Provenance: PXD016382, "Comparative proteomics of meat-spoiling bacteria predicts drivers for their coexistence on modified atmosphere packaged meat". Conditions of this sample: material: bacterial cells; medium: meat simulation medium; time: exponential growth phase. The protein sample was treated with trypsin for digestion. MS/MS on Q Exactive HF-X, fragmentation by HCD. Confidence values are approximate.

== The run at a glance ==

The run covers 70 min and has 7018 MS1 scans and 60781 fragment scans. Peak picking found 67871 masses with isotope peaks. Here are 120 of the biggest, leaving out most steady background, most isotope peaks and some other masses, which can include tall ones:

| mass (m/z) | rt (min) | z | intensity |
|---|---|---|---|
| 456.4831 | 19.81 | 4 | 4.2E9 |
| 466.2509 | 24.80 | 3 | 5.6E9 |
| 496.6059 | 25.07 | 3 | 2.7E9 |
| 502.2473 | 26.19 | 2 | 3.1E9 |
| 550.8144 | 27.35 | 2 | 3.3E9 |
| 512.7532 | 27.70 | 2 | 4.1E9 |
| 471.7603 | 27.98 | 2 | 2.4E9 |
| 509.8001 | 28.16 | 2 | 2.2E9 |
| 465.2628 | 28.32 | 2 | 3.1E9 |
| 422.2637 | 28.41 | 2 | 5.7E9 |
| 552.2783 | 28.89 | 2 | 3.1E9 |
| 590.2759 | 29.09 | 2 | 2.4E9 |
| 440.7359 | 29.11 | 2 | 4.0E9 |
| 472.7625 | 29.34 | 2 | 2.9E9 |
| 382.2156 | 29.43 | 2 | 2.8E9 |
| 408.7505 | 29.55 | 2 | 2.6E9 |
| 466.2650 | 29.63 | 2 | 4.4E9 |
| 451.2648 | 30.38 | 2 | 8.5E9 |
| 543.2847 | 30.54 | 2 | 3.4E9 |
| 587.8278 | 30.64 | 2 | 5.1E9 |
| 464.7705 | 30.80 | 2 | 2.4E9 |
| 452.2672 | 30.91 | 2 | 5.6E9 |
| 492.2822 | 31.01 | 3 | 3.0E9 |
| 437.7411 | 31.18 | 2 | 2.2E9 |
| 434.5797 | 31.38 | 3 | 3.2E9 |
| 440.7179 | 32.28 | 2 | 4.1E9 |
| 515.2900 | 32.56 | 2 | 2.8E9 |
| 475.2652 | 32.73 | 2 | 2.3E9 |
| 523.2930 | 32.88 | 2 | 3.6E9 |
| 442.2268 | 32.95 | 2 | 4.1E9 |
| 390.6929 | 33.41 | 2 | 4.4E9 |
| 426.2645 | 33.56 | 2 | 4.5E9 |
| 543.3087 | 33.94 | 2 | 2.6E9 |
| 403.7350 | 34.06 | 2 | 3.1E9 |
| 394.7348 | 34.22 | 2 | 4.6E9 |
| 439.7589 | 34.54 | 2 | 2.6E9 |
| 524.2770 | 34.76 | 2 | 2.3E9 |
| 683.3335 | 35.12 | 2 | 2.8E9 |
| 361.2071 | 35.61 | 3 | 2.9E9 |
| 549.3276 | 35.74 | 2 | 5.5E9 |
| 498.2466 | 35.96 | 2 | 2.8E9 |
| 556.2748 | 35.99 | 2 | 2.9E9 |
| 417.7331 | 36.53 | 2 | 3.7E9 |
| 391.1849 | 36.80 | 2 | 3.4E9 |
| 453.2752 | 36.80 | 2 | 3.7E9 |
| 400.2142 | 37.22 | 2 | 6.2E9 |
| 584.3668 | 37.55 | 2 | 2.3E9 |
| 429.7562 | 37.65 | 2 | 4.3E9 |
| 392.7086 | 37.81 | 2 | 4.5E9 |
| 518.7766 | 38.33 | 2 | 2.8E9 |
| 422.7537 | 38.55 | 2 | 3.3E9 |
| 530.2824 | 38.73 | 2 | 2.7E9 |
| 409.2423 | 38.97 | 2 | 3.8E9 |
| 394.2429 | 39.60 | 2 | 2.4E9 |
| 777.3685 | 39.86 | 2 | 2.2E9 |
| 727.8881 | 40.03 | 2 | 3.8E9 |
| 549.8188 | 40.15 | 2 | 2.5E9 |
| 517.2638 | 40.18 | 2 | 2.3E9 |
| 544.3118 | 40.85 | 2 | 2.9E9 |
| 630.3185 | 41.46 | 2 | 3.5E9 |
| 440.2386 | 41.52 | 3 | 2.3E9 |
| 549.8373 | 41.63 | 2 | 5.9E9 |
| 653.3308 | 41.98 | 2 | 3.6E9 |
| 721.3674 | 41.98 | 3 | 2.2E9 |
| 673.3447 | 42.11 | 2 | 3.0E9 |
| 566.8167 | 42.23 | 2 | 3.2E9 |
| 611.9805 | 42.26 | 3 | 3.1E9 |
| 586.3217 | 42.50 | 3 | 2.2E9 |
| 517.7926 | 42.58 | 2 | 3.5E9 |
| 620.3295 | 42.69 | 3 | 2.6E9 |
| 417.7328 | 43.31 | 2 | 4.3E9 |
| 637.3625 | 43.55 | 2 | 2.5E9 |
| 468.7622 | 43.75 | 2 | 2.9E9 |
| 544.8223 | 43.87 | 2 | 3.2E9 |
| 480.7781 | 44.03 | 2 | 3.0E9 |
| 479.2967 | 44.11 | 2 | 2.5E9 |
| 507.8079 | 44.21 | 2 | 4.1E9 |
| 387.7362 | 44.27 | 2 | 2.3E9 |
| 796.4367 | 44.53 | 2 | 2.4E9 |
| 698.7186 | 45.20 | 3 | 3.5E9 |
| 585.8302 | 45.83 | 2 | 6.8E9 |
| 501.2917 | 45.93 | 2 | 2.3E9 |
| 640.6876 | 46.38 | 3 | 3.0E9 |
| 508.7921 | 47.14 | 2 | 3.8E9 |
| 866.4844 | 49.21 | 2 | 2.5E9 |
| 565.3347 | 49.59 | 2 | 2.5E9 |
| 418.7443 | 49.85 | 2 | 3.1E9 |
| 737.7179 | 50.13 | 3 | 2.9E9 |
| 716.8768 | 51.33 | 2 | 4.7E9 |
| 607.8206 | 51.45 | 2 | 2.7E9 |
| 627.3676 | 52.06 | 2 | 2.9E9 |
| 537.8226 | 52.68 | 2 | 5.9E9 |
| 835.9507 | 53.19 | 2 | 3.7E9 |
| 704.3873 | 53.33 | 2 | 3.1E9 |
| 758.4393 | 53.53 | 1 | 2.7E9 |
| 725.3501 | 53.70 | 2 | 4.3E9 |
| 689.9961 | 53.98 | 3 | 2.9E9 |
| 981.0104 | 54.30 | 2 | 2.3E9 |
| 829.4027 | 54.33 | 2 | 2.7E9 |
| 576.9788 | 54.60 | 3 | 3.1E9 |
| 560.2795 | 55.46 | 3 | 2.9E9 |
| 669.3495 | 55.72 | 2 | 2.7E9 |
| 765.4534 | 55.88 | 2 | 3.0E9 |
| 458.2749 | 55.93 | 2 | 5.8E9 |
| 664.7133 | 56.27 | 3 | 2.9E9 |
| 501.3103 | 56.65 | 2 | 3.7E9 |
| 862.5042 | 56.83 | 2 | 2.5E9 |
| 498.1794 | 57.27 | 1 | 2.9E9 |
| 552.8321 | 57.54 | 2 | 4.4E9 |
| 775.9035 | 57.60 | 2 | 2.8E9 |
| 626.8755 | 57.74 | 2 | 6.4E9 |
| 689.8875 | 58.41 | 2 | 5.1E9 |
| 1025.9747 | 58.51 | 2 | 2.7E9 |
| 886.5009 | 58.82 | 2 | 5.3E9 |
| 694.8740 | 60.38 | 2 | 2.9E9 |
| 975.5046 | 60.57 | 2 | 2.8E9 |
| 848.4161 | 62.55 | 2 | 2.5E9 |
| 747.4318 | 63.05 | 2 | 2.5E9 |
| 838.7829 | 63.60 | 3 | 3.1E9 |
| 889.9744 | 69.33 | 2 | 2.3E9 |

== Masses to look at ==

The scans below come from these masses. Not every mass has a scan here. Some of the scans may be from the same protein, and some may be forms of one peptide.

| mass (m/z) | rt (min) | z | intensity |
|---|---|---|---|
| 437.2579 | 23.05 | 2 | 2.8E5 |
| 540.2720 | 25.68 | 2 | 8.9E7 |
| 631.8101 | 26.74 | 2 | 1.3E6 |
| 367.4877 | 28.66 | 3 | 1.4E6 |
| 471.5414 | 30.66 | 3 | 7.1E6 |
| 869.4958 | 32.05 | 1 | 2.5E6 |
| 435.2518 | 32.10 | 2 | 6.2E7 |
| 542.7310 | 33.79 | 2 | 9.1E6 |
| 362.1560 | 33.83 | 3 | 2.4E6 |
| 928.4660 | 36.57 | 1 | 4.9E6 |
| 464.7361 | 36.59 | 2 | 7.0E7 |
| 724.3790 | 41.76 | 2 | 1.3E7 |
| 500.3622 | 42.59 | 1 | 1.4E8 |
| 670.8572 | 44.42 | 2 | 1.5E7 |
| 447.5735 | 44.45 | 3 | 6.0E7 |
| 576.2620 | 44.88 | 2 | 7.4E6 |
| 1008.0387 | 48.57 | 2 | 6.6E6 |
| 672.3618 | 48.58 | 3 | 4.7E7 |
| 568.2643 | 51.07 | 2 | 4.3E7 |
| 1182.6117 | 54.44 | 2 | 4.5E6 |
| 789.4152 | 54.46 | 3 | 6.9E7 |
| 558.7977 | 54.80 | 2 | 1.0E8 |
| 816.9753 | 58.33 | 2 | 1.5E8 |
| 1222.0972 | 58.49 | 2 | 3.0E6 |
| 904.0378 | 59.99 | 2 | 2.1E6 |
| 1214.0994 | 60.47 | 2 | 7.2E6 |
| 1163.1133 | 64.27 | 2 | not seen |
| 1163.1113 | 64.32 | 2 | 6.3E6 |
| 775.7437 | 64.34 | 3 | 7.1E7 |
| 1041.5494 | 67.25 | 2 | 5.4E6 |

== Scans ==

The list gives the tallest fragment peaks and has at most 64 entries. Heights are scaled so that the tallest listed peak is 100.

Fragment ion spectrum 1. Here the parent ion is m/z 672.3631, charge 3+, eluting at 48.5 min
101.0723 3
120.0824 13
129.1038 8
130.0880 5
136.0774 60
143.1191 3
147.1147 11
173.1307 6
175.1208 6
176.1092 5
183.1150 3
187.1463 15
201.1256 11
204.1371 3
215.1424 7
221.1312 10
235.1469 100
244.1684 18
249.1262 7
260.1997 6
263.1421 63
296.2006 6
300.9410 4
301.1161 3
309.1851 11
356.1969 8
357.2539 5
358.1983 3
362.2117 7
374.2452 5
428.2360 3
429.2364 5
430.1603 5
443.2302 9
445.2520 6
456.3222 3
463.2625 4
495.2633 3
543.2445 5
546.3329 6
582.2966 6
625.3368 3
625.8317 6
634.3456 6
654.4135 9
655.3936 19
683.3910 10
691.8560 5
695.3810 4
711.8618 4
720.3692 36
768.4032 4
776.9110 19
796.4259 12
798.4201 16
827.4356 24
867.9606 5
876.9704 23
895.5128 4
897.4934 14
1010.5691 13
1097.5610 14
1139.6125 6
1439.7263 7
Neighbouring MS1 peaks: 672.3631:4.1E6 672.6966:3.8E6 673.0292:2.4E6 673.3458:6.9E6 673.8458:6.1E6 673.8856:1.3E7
Fragment annotation: imm(Q) = 101.0723, y1-H2O = 129.1038, y1-NH3 = 130.0880, imm(Y) = 136.0774, y1 = 147.1147, int(VT-CO) = 173.1307, int(VT-H2O) = 183.1150, int(TI-CO) = 187.1463, int(VT) = 201.1256, int(TI) = 215.1424, a2 = 235.1469, y2 = 260.1997, b2 = 263.1421, int(GDQ) = 301.1161, b3 = 362.2117, y3 = 374.2452, int(GDQE) = 430.1603, b4-H2O = 445.2520, b4 = 463.2625, y5 = 546.3329, y11-H2O^2 = 625.3368, y11-NH3^2 = 625.8317, y11^2 = 634.3456, y6 = 683.3910, y12^2 = 691.8560, y13-NH3^2 = 711.8618, y13^2 = 720.3692, y14-NH3^2 = 768.4032, y14^2 = 776.9110, y7 = 798.4201, y15^2 = 827.4356, y16-H2O^2 = 867.9606, y16^2 = 876.9704, y8 = 897.4934, y9 = 1010.5691, y10 = 1139.6125, y13 = 1439.7263
Assignment: YVVTIGDQELVDHTANIK, high
Probably co-isolated: FTSDVTLSYQGK, 2+, precursor 673.34. Ions: y2 = 204.1371, b2 = 249.1262, y4 = 495.2633, y5 = 582.2966, y6 = 695.3810, y7 = 796.4259, y10 = 1097.5610

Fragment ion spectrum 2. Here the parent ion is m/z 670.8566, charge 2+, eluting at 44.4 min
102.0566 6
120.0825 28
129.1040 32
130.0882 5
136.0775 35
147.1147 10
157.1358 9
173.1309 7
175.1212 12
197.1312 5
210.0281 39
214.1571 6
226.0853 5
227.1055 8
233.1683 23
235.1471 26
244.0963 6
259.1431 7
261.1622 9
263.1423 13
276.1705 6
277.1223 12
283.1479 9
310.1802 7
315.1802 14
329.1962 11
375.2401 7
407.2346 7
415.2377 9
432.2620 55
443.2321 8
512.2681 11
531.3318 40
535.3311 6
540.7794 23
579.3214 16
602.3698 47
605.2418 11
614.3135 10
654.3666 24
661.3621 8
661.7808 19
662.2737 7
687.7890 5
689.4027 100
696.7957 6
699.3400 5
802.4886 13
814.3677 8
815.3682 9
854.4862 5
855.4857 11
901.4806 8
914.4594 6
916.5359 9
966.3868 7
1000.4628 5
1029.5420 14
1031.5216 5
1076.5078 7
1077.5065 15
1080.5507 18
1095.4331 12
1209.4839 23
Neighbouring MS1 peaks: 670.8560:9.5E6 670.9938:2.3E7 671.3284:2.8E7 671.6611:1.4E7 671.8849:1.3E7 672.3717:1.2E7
Fragment annotation: imm(E) = 102.0566, imm(F) = 120.0825, y1-H2O = 129.1040, y1-NH3 = 130.0882, imm(Y) = 136.0775, y1 = 147.1147, a2 = 233.1683, b2 = 261.1622, y2 = 310.1802, y3 = 407.2346, b4 = 415.2377, y8^2 = 512.2681, y4 = 535.3311, y9^2 = 540.7794, y10^2 = 614.3135, y9 = 1080.5507
Assignment: LFGPEFDKPYK, high

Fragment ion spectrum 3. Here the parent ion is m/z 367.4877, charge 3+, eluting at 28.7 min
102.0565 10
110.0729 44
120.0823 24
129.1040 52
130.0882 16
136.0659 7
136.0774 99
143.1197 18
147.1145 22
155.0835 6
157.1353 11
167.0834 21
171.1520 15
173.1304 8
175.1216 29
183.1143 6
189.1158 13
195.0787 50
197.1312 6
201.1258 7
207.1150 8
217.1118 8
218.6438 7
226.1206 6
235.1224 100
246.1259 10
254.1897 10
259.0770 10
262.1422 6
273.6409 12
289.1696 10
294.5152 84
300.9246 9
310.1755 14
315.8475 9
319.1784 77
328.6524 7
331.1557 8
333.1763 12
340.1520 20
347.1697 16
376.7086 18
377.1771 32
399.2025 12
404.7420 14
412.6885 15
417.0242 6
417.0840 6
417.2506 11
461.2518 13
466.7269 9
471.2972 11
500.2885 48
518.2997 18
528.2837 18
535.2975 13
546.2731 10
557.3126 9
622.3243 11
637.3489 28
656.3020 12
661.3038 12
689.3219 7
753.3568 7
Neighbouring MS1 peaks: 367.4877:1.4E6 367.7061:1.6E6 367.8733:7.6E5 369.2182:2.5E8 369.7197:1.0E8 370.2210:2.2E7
Fragment annotation: a1 = 102.0565, imm(H) = 110.0729, imm(F) = 120.0823, y1-H2O = 129.1040, y1-NH3 = 130.0882, imm(Y) = 136.0774, y1 = 147.1145, b2-H2O = 259.0770, y2 = 262.1422, y4^2 = 273.6409, y5^2 = 331.1557, y3 = 399.2025, y6^2 = 412.6885, y4 = 546.2731, y5 = 661.3038
Assignment: EM[Oxidation]YDFHDK, high

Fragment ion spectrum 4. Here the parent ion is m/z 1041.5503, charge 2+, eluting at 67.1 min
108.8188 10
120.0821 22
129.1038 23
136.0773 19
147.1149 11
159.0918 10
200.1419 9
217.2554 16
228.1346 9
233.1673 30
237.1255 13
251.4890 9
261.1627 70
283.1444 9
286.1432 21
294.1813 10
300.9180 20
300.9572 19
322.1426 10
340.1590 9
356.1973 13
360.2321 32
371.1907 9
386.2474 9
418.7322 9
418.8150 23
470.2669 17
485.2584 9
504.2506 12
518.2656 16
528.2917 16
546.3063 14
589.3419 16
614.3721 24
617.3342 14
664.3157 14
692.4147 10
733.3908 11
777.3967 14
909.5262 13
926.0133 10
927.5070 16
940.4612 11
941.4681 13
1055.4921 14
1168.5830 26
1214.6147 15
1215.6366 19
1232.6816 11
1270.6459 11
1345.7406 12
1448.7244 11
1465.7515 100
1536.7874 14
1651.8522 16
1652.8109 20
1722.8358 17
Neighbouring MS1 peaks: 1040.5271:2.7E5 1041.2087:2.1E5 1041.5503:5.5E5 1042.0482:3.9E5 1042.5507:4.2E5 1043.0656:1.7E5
Fragment annotation: imm(F) = 120.0821, y1-H2O = 129.1038, imm(Y) = 136.0773, y1 = 147.1149, a2 = 233.1673, b2 = 261.1627, int(VAD) = 286.1432, b3 = 360.2321, b5-H2O = 528.2917, b5 = 546.3063, a6 = 589.3419, b6 = 617.3342, y6 = 664.3157, y13^2 = 733.3908, y7 = 777.3967, y8 = 940.4612, y8 13C = 941.4681, y9 = 1055.4921, y10 = 1168.5830, y13-NH3 = 1448.7244, y13 = 1465.7515, y14 = 1536.7874, y16 = 1722.8358
Assignment: IFVADAPSILDYLSEEATK, high

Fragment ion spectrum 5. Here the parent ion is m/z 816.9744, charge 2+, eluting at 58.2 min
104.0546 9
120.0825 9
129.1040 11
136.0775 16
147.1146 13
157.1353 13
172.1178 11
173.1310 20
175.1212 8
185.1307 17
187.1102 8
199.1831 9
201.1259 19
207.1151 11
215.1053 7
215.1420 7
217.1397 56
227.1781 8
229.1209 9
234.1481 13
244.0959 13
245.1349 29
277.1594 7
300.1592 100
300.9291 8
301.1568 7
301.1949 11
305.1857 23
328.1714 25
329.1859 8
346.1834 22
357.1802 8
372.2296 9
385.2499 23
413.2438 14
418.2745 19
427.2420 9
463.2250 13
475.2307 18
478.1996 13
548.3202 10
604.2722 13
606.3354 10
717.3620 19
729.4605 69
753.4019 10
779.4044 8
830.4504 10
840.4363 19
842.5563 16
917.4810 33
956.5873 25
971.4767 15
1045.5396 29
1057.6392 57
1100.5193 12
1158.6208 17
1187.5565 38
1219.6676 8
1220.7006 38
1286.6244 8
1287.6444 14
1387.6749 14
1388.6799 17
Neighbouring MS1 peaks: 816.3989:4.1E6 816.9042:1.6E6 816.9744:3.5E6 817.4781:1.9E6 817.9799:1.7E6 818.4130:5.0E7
Fragment annotation: y1-H2O = 129.1040, imm(Y) = 136.0775, y1 = 147.1146, a2 = 157.1353, b2 = 185.1307, y2 = 234.1481, b3 = 300.1592, y3 = 305.1857, int(TNL) = 329.1859, a4 = 385.2499, b4 = 413.2438, y4 = 418.2745, int(ADLY) = 463.2250, y7 = 729.4605, y9 = 956.5873, y10 = 1057.6392, y11 = 1220.7006
Assignment: LADLYTNLPTIIASK, high
Probably co-isolated: MITVSEMSFSFAGPK, 2+, precursor 816.41. Ions: b2 = 245.1349, b3 = 346.1834, y4 = 372.2296, y6 = 606.3354, y7 = 753.4019, y8 = 840.4363, y9 = 971.4767, y10 = 1100.5193, y11 = 1187.5565, y12 = 1286.6244, y13 = 1387.6749

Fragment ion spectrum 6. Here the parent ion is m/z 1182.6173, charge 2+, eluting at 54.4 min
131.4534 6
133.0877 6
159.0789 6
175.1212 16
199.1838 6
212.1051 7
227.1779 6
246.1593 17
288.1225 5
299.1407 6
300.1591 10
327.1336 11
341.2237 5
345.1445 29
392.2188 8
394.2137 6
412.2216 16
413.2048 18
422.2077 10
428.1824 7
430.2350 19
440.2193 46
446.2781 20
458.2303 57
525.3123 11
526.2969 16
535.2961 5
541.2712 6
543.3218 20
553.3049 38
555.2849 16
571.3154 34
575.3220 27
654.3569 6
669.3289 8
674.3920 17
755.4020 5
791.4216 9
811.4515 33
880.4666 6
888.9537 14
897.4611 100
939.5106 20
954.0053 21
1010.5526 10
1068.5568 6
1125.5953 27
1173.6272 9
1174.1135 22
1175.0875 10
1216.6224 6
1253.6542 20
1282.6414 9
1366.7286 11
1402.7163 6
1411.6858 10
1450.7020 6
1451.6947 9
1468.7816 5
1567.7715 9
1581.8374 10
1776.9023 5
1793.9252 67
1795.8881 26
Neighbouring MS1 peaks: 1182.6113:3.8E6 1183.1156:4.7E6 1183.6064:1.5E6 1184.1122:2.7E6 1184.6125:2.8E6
Fragment annotation: b2 = 159.0789, y1 = 175.1212, b3-H2O = 212.1051, y2 = 246.1593, int(TAD) = 288.1225, int(ADL) = 300.1591, b4-H2O = 327.1336, b4 = 345.1445, int(PDNT) = 428.1824, a5 = 430.2350, b5-H2O = 440.2193, y4 = 446.2781, b5 = 458.2303, int(PDNTL) = 541.2712, a6 = 543.3218, b6-H2O = 553.3049, b6 = 571.3154, y5 = 575.3220, int(PDNTLQ) = 669.3289, y6 = 674.3920, y13^2 = 791.4216, y7 = 811.4515, y15-NH3^2 = 888.9537, y15^2 = 897.4611, y8 = 939.5106, y16^2 = 954.0053, y17^2 = 1010.5526, y9 = 1125.5953, parent-NH3^2 = 1174.1135, y10 = 1253.6542, y11 = 1366.7286, y13 = 1581.8374, y15-NH3 = 1776.9023, y15 = 1793.9252
Assignment: GTADLLPDNTLQWQHVESIAR, high
Probably co-isolated: IINATSQAGVEGNENLTVYGSTK, 2+, precursor 1183.62. Ions: b2 = 227.1779, b3 = 341.2237, y4 = 392.2188, y5 = 555.2849, y6 = 654.3569, y7 = 755.4020, y12 = 1282.6414, y13 = 1411.6858, y15 = 1567.7715

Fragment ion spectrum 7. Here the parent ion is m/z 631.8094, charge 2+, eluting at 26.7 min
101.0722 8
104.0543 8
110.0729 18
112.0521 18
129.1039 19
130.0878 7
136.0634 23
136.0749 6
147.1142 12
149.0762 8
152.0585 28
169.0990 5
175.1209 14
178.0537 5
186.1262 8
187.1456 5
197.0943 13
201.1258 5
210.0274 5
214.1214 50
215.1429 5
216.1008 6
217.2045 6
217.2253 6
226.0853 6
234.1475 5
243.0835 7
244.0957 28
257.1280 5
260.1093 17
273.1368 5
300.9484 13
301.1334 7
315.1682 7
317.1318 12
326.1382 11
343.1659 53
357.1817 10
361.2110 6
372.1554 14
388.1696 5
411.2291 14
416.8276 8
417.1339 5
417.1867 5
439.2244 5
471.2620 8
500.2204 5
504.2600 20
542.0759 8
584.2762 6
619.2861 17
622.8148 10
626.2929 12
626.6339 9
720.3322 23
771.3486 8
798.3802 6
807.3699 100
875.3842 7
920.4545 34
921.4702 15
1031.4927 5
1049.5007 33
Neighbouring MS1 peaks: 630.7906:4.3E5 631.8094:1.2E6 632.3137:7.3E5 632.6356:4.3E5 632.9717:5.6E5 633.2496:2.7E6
Fragment annotation: imm(Q) = 101.0722, y1 = 175.1209, a2 = 186.1262, b2-NH3 = 197.0943, int(LS) = 201.1258, b2 = 214.1214, int(SQ) = 216.1008, int(NE-H2O) = 226.0853, int(NE) = 244.0957, a3 = 315.1682, b3-NH3 = 326.1382, b3 = 343.1659, int(NEL) = 357.1817, b4-NH3 = 439.2244, y4 = 504.2600, y5 = 619.2861, y6 = 720.3322, y7 = 807.3699, y8 = 920.4545, y9-H2O = 1031.4927, y9 = 1049.5007
Assignment: VNELSTDSQNR, high

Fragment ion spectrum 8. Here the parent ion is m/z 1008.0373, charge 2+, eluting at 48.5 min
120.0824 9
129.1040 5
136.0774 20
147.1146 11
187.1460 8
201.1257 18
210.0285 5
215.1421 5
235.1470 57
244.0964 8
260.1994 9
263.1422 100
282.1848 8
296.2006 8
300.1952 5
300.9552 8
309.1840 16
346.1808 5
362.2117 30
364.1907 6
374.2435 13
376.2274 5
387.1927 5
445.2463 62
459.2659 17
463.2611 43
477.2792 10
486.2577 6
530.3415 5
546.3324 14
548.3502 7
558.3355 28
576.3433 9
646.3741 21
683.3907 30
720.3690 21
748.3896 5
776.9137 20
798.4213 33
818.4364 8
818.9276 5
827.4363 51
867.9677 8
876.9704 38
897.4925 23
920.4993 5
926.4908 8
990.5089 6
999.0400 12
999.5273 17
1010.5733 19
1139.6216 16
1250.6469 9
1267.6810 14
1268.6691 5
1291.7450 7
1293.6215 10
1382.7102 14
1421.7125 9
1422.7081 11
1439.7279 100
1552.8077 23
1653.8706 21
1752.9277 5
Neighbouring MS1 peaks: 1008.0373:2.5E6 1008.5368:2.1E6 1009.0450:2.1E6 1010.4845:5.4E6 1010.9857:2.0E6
Same neutral mass as scan 1, in a different charge state and at about the same time. Shared peaks include scan 1's y8, y9, y10, y13, y13^2, y14^2, y15^2 and y16^2.
Fragment annotation: y1-H2O = 129.1040, imm(Y) = 136.0774, y1 = 147.1146, int(TI-CO) = 187.1460, int(VT) = 201.1257, int(TI) = 215.1421, a2 = 235.1470, int(DQ) = 244.0964, y2 = 260.1994, b2 = 263.1422, int(VVT-H2O) = 282.1848, int(VVT) = 300.1952, b3 = 362.2117, y3 = 374.2435, int(TIGD) = 387.1927, b4-H2O = 445.2463, b4 = 463.2611, y5 = 546.3324, a5 = 548.3502, b5-H2O = 558.3355, b5 = 576.3433, y6 = 683.3907, y13^2 = 720.3690, b7 = 748.3896, y14^2 = 776.9137, y7 = 798.4213, y15-H2O^2 = 818.4364, y15-NH3^2 = 818.9276, y15^2 = 827.4363, y16-H2O^2 = 867.9677, y16^2 = 876.9704, y8 = 897.4925, parent-H2O^2 = 999.0400, parent-NH3^2 = 999.5273, y9 = 1010.5733, y10 = 1139.6216, y11-NH3 = 1250.6469, y11 = 1267.6810, y12 = 1382.7102, y13-H2O = 1421.7125, y13-NH3 = 1422.7081, y13 = 1439.7279, y14 = 1552.8077, y15 = 1653.8706, y16 = 1752.9277
Assignment: YVVTIGDQELVDHTANIK, high

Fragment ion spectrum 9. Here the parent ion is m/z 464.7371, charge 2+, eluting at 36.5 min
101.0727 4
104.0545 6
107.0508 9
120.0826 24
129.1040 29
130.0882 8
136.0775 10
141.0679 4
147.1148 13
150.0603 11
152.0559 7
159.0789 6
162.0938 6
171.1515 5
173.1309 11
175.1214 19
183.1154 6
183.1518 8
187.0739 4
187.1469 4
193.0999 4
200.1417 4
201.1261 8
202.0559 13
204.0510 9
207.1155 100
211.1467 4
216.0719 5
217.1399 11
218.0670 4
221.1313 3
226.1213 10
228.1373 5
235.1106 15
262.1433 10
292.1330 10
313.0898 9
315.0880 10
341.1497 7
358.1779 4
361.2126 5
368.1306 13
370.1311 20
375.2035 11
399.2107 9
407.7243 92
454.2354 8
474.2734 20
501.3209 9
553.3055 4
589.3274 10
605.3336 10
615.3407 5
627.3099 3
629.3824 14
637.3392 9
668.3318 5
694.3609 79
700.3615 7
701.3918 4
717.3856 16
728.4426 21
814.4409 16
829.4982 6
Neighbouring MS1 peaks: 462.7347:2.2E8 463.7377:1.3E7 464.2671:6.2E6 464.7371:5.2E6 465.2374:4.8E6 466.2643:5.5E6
Fragment annotation: imm(F) = 120.0826, imm(Y) = 136.0775, y1 = 175.1214, a2 = 207.1155, b2 = 235.1106, b3 = 292.1330, y3-NH3 = 358.1779, y3 = 375.2035, y4 = 474.2734, y5 = 637.3392, y6 = 694.3609
Assignment: SFGYVAER, high
Probably co-isolated: LPQDIVDK, 2+, precursor 464.27. Ions: y1 = 147.1148, b2 = 211.1467, y2 = 262.1433, y3 = 361.2126, b4 = 454.2354, y5 = 589.3274, y6 = 717.3856, y7 = 814.4409

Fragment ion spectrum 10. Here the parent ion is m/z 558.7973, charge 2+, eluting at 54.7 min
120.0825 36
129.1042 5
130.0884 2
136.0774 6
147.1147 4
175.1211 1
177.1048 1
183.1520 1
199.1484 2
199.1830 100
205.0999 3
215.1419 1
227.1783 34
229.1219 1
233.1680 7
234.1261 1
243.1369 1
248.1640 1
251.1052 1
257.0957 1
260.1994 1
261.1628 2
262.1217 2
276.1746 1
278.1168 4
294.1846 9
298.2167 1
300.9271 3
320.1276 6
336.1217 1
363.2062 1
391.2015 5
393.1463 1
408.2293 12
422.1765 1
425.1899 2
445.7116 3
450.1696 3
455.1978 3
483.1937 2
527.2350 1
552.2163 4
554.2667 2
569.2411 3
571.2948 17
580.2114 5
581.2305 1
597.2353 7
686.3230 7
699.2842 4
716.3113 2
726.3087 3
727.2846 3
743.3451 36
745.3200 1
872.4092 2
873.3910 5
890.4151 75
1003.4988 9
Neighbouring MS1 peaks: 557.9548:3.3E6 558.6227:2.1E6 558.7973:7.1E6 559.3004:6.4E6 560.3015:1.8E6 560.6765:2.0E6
Fragment annotation: imm(F) = 120.0825, y1-H2O = 129.1042, y1-NH3 = 130.0884, imm(Y) = 136.0774, y1 = 147.1147, int(FG-CO) = 177.1048, a2 = 199.1830, int(FG) = 205.0999, b2 = 227.1783, int(LF-CO) = 233.1680, int(NF-CO) = 234.1261, int(LF) = 261.1628, int(NF) = 262.1217, y2-H2O = 276.1746, int(YN) = 278.1168, y2 = 294.1846, int(FGD) = 320.1276, int(GDY) = 336.1217, y3-NH3 = 391.2015, int(DYN) = 393.1463, y3 = 408.2293, int(YNF) = 425.1899, y7^2 = 445.7116, int(GDYN) = 450.1696, int(FGDY) = 483.1937, y4-NH3 = 554.2667, y4 = 571.2948, y5 = 686.3230, y6 = 743.3451, y7-H2O = 872.4092, y7-NH3 = 873.3910, y7 = 890.4151, y8 = 1003.4988
Assignment: LLFGDYNFK, high

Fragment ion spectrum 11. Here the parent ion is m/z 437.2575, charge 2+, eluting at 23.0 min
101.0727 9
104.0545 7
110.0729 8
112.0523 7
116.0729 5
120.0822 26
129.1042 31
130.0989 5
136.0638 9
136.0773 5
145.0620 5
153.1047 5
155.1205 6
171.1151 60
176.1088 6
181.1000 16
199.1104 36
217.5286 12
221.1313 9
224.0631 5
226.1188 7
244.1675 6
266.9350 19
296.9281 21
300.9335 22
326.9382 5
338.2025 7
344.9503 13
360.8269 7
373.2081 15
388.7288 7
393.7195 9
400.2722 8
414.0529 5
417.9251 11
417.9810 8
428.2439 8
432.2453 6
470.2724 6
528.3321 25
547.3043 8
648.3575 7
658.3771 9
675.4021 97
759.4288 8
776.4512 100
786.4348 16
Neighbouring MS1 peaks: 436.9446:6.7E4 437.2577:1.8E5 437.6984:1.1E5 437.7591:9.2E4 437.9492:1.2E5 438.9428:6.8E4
Fragment annotation: imm(Q) = 101.0727, imm(F) = 120.0822, y1-H2O = 129.1042, a2 = 171.1151, b2-H2O = 181.1000, b2 = 199.1104, y2 = 244.1675, y5^2 = 338.2025, y6^2 = 388.7288, y3 = 400.2722, y4 = 528.3321, y5-NH3 = 658.3771, y5 = 675.4021, y6-NH3 = 759.4288, y6 = 776.4512
Assignment: PTFQRPK, high

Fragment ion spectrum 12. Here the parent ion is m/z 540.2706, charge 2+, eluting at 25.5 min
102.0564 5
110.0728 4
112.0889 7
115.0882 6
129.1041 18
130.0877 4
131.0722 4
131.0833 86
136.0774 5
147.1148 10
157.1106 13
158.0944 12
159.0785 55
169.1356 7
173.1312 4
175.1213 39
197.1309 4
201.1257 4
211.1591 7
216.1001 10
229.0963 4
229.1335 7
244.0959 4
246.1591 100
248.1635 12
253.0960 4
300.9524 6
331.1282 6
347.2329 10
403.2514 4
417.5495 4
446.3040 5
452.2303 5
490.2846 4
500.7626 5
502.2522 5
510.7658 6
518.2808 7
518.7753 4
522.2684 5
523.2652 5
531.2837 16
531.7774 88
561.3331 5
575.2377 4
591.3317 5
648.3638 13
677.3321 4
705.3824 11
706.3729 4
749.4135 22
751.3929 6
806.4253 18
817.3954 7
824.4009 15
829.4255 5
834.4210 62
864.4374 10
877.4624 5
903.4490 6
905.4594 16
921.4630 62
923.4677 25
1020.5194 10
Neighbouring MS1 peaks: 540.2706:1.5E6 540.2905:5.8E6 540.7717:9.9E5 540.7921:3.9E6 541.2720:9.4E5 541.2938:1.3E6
Fragment annotation: y1-H2O = 129.1041, y1-NH3 = 130.0877, a2 = 131.0833, y1 = 147.1148, b2 = 159.0785, b3 = 216.1001, int(AGD) = 244.0959, y2 = 248.1635, b4 = 331.1282, y3 = 347.2329, y4 = 446.3040, y9-H2O^2 = 452.2303, y5 = 561.3331, y6 = 648.3638, y7 = 749.4135, y8 = 864.4374, y9-H2O = 903.4490, y9 = 921.4630
Assignment: SAGDTSDVVTK, high

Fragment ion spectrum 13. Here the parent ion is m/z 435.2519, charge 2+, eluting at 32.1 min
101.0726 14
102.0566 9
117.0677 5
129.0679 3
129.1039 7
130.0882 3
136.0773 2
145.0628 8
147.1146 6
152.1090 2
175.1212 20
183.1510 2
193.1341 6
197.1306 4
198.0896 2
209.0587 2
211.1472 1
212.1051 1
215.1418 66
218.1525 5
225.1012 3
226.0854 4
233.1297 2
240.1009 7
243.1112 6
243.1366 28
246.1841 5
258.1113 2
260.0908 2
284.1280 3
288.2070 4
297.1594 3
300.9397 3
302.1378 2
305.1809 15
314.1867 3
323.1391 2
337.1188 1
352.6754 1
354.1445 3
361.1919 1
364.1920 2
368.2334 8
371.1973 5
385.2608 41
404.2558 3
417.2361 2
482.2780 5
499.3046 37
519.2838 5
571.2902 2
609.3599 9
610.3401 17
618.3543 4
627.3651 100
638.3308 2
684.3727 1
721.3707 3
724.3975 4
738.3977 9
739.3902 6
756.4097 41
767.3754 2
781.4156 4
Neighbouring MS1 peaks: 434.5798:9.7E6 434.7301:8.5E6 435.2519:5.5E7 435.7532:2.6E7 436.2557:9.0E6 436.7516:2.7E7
Fragment annotation: imm(Q) = 101.0726, imm(E) = 102.0566, y1 = 175.1212, int(PL-CO) = 183.1510, int(PL) = 211.1472, int(NP) = 212.1051, a2 = 215.1418, int(EQ-H2O) = 240.1009, int(QN) = 243.1112, b2 = 243.1366, int(EQ) = 258.1113, y2 = 288.2070, y5^2 = 314.1867, y3-NH3 = 368.2334, b3 = 371.1973, y3 = 385.2608, y4-NH3 = 482.2780, y4 = 499.3046, y5-NH3 = 610.3401, y5 = 627.3651, y6-H2O = 738.3977, y6-NH3 = 739.3902, y6 = 756.4097
Assignment: LEQNPLR, high
Probably co-isolated: ANKQELVDSVAK, 3+, precursor 434.58. Ions: y1 = 147.1146, y2 = 218.1525, y4 = 404.2558, y5 = 519.2838, b5 = 571.2902, y6 = 618.3543, b6 = 684.3727

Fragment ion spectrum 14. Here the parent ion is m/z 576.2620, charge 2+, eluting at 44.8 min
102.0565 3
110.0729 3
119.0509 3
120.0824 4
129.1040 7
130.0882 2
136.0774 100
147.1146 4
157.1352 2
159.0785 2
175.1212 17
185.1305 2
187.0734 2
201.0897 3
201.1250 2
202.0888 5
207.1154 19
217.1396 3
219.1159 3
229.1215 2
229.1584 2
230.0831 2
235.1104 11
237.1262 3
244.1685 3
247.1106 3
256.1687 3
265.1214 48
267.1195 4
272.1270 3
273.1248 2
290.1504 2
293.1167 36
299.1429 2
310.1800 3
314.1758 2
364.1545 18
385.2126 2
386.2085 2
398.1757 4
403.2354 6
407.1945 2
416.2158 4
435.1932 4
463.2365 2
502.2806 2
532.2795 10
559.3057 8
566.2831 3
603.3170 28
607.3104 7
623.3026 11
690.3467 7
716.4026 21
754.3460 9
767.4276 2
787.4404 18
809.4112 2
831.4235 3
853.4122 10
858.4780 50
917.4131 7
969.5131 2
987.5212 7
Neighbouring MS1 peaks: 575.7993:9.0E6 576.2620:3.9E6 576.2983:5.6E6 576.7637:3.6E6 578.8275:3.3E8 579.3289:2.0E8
Fragment annotation: imm(F) = 120.0824, imm(Y) = 136.0774, y1 = 175.1212, a2 = 207.1154, b2 = 235.1104, b3 = 398.1757, y4-CH4SO = 502.2806, y5-CH4SO = 559.3057, y4 = 566.2831, y5 = 623.3026, y6-CH4SO = 690.3467, y6 = 754.3460, y7-CH4SO = 853.4122, y7 = 917.4131
Assignment: AYYMGPM[Oxidation]FR, medium; AYYM[Oxidation]GPMFR, very low
Probably co-isolated: YEAALAELDR, 2+, precursor 575.80. Ions: y2 = 290.1504, b2 = 293.1167, b3 = 364.1545, y3 = 403.2354, b4 = 435.1932, y4 = 532.2795, y5 = 603.3170, y6 = 716.4026, y7 = 787.4404, y8 = 858.4780, y9 = 987.5212

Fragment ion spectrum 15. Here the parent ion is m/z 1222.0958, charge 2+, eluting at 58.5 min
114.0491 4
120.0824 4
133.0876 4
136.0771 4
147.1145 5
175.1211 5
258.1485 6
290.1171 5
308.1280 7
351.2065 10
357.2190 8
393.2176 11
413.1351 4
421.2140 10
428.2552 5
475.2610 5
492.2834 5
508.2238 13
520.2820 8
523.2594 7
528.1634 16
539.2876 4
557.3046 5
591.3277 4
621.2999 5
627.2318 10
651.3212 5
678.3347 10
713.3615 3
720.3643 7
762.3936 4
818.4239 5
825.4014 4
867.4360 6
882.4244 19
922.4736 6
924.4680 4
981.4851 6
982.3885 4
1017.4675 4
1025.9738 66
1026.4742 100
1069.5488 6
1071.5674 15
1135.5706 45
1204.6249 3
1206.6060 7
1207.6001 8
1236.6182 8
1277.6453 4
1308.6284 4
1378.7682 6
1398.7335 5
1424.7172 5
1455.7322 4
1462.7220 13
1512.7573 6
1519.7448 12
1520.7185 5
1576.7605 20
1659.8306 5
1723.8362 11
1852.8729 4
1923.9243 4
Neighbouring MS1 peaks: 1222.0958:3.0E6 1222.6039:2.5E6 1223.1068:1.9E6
Fragment annotation: imm(F) = 120.0824, imm(Y) = 136.0771, y1 = 175.1211, int(SGL) = 258.1485, b3-H2O = 290.1171, b3 = 308.1280, int(SGLV) = 357.2190, a4 = 393.2176, b4 = 421.2140, y4 = 508.2238, b5 = 520.2820, y6 = 678.3347, b7 = 720.3643, y8-CH4SO = 818.4239, y7 = 825.4014, b8 = 867.4360, y8 = 882.4244, b10 = 981.4851, y11-CH4SO = 1071.5674, y11 = 1135.5706, y12 = 1236.6182, b13 = 1308.6284, y15-CH4SO = 1455.7322, y14 = 1462.7220, y16-CH4SO = 1512.7573, y15 = 1519.7448, y16 = 1576.7605, y17-CH4SO = 1659.8306, y17 = 1723.8362, y18 = 1852.8729, y19 = 1923.9243
Assignment: YSGLVAEFGGPETPGVGFGIGM[Oxidation]ER, high

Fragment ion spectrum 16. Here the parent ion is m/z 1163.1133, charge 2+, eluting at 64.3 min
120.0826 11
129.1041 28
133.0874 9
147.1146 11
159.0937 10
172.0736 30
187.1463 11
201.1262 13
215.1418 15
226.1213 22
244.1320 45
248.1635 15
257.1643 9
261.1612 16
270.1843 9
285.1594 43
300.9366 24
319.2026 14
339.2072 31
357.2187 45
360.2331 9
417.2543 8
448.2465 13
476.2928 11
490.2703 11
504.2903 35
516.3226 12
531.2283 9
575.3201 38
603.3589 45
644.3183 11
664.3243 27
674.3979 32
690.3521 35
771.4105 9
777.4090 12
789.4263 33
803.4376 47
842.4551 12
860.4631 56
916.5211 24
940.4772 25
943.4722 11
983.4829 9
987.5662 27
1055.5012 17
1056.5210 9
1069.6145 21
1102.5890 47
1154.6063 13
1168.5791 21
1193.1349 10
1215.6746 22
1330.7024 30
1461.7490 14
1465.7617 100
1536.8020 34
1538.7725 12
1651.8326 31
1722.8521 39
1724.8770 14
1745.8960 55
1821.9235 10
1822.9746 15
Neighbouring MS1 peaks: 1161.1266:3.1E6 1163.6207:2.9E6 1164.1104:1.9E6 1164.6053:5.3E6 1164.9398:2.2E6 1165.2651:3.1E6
Relative to scan 4, this peptide measures about 243.13 Da heavier. Recurring here: scan 4's y6, y7, y8, y9, y10, y13, y14 and y16. Shifted by that mass: that scan's b2 to 504.2903 (b4 here), b3 to 603.3589 (b5 here), b5 to 789.4263 (b7 here), b6 to 860.4631 (b8 here).
Fragment annotation: imm(F) = 120.0826, y1-H2O = 129.1041, y1 = 147.1146, int(SI) = 201.1262, b2-H2O = 226.1213, b2 = 244.1320, y2 = 248.1635, int(IF) = 261.1612, y3 = 319.2026, b3-H2O = 339.2072, b3 = 357.2187, int(IFV) = 360.2331, y4 = 448.2465, a4 = 476.2928, b4 = 504.2903, b5 = 603.3589, y6 = 664.3243, b6 = 674.3979, b7-H2O = 771.4105, y7 = 777.4090, b7 = 789.4263, b8-H2O = 842.4551, b8 = 860.4631, y8 = 940.4772, y9 = 1055.5012, parent-NH3^2 = 1154.6063, y10 = 1168.5791, y13 = 1465.7617, y14 = 1536.8020, y15 = 1651.8326, y16 = 1722.8521, y17 = 1821.9235
Assignment: DKIFVADAPSILDYLSEEATK, high

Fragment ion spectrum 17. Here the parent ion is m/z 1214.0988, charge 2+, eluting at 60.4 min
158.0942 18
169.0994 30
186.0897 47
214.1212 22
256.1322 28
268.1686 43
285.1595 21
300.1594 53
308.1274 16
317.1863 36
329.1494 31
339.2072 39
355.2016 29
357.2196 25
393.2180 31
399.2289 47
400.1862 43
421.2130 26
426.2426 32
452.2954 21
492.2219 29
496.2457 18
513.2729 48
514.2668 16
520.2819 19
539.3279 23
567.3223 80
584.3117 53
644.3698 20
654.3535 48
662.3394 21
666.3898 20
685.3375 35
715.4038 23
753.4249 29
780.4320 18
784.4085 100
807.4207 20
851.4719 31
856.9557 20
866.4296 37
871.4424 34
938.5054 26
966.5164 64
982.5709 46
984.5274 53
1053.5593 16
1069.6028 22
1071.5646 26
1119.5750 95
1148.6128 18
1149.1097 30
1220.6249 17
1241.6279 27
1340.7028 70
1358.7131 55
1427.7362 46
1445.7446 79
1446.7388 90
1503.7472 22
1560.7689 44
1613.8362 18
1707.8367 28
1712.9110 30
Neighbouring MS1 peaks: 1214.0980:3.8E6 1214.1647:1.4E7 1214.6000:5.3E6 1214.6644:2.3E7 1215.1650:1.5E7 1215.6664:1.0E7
Compared with scan 15, this peptide measures about 15.99 Da lighter. Shared peaks include that scan's b3, b4 and b5. Moved by the same mass: that scan's y6 to 662.3394, y8 to 866.4296, y11 to 1119.5750, y12 to 1220.6249, y15 to 1503.7472.
Fragment annotation: y1-NH3 = 158.0942, b3 = 308.1274, a4 = 393.2180, b4 = 421.2130, b5 = 520.2819, y6 = 662.3394, y8 = 866.4296, y11 = 1119.5750, y12 = 1220.6249, y15 = 1503.7472, y16 = 1560.7689, y17 = 1707.8367
Assignment: YSGLVAEFGGPETPGVGFGIGMER, fairly high
Probably co-isolated: GVYVEHVSISSTVSPAVALDVNAL, 2+, precursor 1214.16. Ions: y3 = 317.1863, y6 = 644.3698, b6 = 685.3375, y7 = 715.4038, b7 = 784.4085, b8 = 871.4424, y10 = 982.5709, b9 = 984.5274, y11 = 1069.6028, b10 = 1071.5646, b13 = 1358.7131, b14 = 1445.7446, b16 = 1613.8362, b17 = 1712.9110

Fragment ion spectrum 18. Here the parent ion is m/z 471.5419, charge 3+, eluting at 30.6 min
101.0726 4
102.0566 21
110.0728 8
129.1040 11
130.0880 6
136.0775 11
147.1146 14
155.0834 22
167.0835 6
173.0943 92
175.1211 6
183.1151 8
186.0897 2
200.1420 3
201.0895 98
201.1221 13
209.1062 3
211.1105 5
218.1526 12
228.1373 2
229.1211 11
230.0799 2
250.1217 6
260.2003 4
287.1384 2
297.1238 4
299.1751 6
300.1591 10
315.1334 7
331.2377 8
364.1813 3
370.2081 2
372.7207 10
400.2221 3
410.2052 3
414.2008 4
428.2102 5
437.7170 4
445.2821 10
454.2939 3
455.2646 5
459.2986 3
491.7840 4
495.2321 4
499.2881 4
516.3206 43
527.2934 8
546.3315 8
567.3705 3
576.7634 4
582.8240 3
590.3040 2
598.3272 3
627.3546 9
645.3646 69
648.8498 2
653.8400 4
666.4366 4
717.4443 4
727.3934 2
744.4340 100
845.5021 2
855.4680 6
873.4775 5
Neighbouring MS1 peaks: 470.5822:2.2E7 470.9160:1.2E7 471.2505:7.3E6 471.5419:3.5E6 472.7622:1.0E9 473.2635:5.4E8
Fragment annotation: a1 = 102.0566, imm(H) = 110.0728, imm(Y) = 136.0775, y1 = 175.1211, y5-NH3^2 = 287.1384, y6^2 = 364.1813, y7^2 = 437.7170, y8^2 = 495.2321, y9^2 = 576.7634
Assignment: EMYDFHDKGDR, fairly high

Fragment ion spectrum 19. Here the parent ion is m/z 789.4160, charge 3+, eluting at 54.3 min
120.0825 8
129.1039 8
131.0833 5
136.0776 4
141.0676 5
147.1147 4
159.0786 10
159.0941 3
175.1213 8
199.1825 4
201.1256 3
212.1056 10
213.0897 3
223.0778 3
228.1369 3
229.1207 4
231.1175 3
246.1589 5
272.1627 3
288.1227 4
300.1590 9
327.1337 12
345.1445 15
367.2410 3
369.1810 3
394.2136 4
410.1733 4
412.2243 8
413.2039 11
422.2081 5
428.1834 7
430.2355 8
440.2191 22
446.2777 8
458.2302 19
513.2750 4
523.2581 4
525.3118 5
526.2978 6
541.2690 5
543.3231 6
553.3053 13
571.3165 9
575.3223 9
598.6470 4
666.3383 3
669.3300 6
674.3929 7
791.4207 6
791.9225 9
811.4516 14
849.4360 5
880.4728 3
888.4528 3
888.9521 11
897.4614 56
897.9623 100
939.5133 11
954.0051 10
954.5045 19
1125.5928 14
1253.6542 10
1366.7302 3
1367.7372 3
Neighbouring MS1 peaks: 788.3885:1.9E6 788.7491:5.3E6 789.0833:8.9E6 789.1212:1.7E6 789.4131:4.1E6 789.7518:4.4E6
Fragment annotation: a2 = 131.0833, b2-H2O = 141.0676, b2 = 159.0786, imm(W) = 159.0941, y1 = 175.1213, int(SI) = 201.1256, b3-H2O = 212.1056, int(PD) = 213.0897, int(DL) = 229.1207, y2 = 246.1589, int(SIA) = 272.1627, int(TAD) = 288.1227, int(ADL) = 300.1590, b4-H2O = 327.1337, b4 = 345.1445, int(PDNT) = 428.1834, a5 = 430.2355, b5-H2O = 440.2191, y4 = 446.2777, b5 = 458.2302, int(PDNTL) = 541.2690, a6 = 543.3231, b6-H2O = 553.3053, b6 = 571.3165, y5 = 575.3223, int(PDNTLQ) = 669.3300, y6 = 674.3929, y13^2 = 791.4207, y13^2 13C = 791.9225, y7 = 811.4516, y15-H2O^2 = 888.4528, y15-NH3^2 = 888.9521, y15^2 = 897.4614, y15^2 13C = 897.9623, y8 = 939.5133, y16^2 = 954.0051, y16^2 13C = 954.5045, y9 = 1125.5928, y10 = 1253.6542, y11 = 1366.7302, y11 13C = 1367.7372
Assignment: GTADLLPDNTLQWQHVESIAR picked at isotope +2, high

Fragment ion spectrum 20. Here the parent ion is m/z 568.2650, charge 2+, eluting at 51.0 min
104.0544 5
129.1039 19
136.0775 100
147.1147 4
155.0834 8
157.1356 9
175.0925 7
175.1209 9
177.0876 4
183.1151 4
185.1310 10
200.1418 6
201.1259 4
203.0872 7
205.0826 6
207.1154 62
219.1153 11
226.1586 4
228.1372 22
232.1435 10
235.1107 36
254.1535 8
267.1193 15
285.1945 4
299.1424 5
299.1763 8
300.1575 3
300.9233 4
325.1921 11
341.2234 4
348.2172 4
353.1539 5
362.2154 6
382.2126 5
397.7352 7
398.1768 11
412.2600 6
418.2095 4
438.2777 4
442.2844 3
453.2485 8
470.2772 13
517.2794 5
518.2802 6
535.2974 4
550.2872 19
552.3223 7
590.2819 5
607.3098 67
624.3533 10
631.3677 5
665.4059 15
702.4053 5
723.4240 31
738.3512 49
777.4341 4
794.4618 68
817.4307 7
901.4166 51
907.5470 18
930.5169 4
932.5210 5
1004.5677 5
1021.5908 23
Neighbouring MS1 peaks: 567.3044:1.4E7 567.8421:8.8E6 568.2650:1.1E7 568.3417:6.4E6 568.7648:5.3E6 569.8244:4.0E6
Fragment annotation: imm(M) = 104.0544, imm(Y) = 136.0775, int(GP) = 155.0834, y1 = 175.1209, a2 = 207.1154, b2 = 235.1107, b3 = 398.1768, y4 = 550.2872, y5-NH3 = 590.2819, y5 = 607.3098, y6 = 738.3512, y7 = 901.4166
Assignment: AYYMGPMFR, high

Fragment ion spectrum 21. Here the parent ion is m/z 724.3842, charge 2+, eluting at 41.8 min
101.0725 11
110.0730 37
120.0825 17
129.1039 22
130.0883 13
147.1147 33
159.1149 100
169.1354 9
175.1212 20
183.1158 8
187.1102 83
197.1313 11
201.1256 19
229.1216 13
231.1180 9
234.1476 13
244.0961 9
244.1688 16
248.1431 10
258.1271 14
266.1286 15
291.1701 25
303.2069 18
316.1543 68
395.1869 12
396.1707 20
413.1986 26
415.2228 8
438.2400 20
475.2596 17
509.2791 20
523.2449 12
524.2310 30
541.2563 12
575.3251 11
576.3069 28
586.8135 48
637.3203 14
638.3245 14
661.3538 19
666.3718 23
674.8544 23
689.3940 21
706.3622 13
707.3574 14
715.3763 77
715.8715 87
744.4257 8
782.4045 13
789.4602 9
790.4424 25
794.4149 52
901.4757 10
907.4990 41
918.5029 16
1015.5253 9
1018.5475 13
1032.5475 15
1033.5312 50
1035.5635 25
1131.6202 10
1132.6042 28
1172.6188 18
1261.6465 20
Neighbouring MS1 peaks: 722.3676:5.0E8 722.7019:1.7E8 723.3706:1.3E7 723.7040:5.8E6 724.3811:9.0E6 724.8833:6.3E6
Fragment annotation: a1 = 101.0725, imm(H) = 110.0730, imm(F) = 120.0825, y1-H2O = 129.1039, y1-NH3 = 130.0883, y1 = 147.1147, int(VE-CO) = 201.1256, int(VE) = 229.1216, y2 = 234.1476, a2 = 248.1431, b2-H2O = 258.1271, int(HQ) = 266.1286, y3 = 291.1701, b3-H2O = 395.1869, b3-NH3 = 396.1707, b3 = 413.1986, y4 = 438.2400, y5 = 509.2791, b4-H2O = 523.2449, b4-NH3 = 524.2310, b4 = 541.2563, y11^2 = 586.8135, b5-NH3 = 637.3203, y6 = 638.3245, parent-H2O^2 = 715.3763, parent-NH3^2 = 715.8715, y8 = 794.4149, y9 = 907.4990, y10 = 1035.5635, y11 = 1172.6188
Assignment: QFHQIGVEAFGSK, fairly high

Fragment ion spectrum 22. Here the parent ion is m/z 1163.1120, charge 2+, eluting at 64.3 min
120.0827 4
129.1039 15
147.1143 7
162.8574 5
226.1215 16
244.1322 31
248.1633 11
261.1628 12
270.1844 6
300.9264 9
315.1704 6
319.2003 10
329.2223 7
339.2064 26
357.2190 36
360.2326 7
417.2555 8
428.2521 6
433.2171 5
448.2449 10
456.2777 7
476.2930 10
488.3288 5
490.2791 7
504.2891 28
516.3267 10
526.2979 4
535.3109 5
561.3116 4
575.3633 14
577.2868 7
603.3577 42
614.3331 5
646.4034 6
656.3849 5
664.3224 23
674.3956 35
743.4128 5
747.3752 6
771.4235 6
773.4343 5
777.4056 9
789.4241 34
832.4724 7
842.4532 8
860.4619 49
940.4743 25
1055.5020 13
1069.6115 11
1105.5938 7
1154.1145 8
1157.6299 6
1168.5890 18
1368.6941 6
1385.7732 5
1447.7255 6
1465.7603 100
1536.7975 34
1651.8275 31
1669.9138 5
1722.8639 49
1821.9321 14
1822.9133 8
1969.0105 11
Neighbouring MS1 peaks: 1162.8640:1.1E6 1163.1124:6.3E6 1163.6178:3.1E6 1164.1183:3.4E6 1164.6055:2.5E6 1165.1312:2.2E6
The same precursor as scan 16 and at about the same time. Shared peaks include that scan's y8, y9, y10, y13, y14, y15, y16 and y17.
Fragment annotation: imm(F) = 120.0827, y1-H2O = 129.1039, y1 = 147.1143, b2-H2O = 226.1215, b2 = 244.1322, y2 = 248.1633, int(IF) = 261.1628, y3 = 319.2003, a3 = 329.2223, b3-H2O = 339.2064, b3 = 357.2190, int(IFV) = 360.2326, y4 = 448.2449, a4 = 476.2930, int(KIFV) = 488.3288, b4 = 504.2891, a5 = 575.3633, y5 = 577.2868, b5 = 603.3577, a6 = 646.4034, b6-H2O = 656.3849, y6 = 664.3224, b6 = 674.3956, y7 = 777.4056, b7 = 789.4241, b8-H2O = 842.4532, b8 = 860.4619, y8 = 940.4743, y9 = 1055.5020, y20^2 = 1105.5938, parent-H2O^2 = 1154.1145, b11 = 1157.6299, y10 = 1168.5890, y12 = 1368.6941, y13 = 1465.7603, y14 = 1536.7975, y15 = 1651.8275, y16 = 1722.8639, y17 = 1821.9321, y18 = 1969.0105
Assignment: DKIFVADAPSILDYLSEEATK, high

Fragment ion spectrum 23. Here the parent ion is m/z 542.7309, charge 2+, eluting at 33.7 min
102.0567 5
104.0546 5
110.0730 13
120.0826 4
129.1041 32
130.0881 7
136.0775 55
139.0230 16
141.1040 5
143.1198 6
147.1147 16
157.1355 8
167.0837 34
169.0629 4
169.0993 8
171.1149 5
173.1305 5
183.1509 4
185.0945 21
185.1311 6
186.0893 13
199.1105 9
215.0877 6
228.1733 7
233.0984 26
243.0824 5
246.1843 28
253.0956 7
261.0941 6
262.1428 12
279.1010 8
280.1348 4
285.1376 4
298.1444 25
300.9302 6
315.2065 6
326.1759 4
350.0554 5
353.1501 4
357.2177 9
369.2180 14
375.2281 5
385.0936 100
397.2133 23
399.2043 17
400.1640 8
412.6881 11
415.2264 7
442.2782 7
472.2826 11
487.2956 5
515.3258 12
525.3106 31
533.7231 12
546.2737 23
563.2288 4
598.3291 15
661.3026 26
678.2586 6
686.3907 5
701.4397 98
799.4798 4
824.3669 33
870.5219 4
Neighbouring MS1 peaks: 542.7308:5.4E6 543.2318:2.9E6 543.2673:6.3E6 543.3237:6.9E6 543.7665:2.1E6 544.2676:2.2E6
Against scan 3, the neutral mass is about 15.99 Da lighter. The peaks in common include that scan's y1, y2, y3, y4, y5 and y6^2.
Fragment annotation: a1 = 102.0567, imm(M) = 104.0546, imm(H) = 110.0730, imm(F) = 120.0826, y1-H2O = 129.1041, y1-NH3 = 130.0881, imm(Y) = 136.0775, y1 = 147.1147, a2 = 233.0984, b2-H2O = 243.0824, b2 = 261.0941, y2 = 262.1428, y3 = 399.2043, int(DFH) = 400.1640, y6^2 = 412.6881, parent-H2O^2 = 533.7231, y4 = 546.2737, int(YDFH) = 563.2288, y5 = 661.3026, y6 = 824.3669
Assignment: EMYDFHDK, high

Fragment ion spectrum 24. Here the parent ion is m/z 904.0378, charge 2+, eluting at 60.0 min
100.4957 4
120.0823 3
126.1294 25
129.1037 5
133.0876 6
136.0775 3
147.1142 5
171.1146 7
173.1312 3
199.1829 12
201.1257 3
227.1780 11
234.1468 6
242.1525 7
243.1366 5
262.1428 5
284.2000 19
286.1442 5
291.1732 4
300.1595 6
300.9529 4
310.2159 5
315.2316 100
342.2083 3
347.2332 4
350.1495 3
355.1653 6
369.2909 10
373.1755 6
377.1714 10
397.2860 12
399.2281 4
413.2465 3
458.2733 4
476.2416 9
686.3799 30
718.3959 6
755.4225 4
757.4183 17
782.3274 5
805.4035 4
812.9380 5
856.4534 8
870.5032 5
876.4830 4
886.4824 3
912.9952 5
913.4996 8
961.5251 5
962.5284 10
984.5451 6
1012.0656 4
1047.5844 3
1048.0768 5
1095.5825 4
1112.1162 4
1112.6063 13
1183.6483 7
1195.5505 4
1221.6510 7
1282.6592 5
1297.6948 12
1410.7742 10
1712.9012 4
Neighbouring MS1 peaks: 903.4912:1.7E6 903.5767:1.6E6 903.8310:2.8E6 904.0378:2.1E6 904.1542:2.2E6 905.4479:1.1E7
Fragment annotation: y1-H2O = 129.1037, y1 = 147.1142, a2 = 199.1829, b2 = 227.1780, y2 = 262.1428, b3 = 284.2000, int(PIV) = 310.2159, a4 = 369.2909, y3 = 377.1714, b4 = 397.2860, y4 = 476.2416, y6 = 686.3799, y7 = 757.4183, y8 = 870.5032, y9 = 984.5451, y10-NH3 = 1095.5825, y10 = 1112.6063, y11 = 1183.6483, y12 = 1297.6948, y13 = 1410.7742
Assignment: LIGLLNAQNIAPIVDDK, fairly high

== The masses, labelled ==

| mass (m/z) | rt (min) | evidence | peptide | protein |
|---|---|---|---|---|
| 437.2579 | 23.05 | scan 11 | PTFQRPK | hisS |
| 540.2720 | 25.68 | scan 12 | SAGDTSDVVTK | hisS |
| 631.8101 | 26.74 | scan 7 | VNELSTDSQNR | hisS |
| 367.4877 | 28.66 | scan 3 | EM[Oxidation]YDFHDK | hisS |
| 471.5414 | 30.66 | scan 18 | EMYDFHDKGDR | hisS |
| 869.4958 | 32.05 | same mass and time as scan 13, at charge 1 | LEQNPLR | hisS |
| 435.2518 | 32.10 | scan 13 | LEQNPLR | hisS |
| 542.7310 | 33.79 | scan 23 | EMYDFHDK | hisS |
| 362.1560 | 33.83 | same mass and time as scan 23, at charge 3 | EMYDFHDK | hisS |
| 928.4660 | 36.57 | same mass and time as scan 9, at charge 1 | SFGYVAER | hisS |
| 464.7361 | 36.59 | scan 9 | SFGYVAER | hisS |
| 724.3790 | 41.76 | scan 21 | QFHQIGVEAFGSK | hisS |
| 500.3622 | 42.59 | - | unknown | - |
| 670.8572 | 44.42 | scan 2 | LFGPEFDKPYK | hisS |
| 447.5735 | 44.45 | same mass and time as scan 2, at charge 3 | LFGPEFDKPYK | hisS |
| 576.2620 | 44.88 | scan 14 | AYYMGPM[Oxidation]FR (site uncertain) | hisS |
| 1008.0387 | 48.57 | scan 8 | YVVTIGDQELVDHTANIK | hisS |
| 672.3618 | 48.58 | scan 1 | YVVTIGDQELVDHTANIK | hisS |
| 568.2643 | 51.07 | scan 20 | AYYMGPMFR | hisS |
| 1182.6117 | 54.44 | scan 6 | GTADLLPDNTLQWQHVESIAR | hisS |
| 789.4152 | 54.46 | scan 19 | GTADLLPDNTLQWQHVESIAR picked at isotope +2 | hisS |
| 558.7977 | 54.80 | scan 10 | LLFGDYNFK | hisS |
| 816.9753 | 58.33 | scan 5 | LADLYTNLPTIIASK | hisS |
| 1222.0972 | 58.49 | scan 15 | YSGLVAEFGGPETPGVGFGIGM[Oxidation]ER | hisS |
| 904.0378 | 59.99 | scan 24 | LIGLLNAQNIAPIVDDK | hisS |
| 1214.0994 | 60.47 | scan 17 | YSGLVAEFGGPETPGVGFGIGMER | hisS |
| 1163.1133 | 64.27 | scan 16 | DKIFVADAPSILDYLSEEATK | hisS |
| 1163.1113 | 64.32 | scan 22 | DKIFVADAPSILDYLSEEATK | hisS |
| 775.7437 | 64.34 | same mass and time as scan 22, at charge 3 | DKIFVADAPSILDYLSEEATK | hisS |
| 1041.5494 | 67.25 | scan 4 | IFVADAPSILDYLSEEATK | hisS |

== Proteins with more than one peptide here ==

- Scans 1, 2, 3, 4, 5, 6, 7, 8, 9, 10, 11, 12, 13, 14, 15, 16, 17, 18, 19, 20, 21, 22, 23 and 24: 18 peptides of Histidine--tRNA ligase (hisS, A0ABS7V4L8). These scans cover residues 4-40, 56-77, 98-117, 128-140, 192-209, 218-238, 293-333, 358-365, 386-403 and 415-429 of its 432 residues.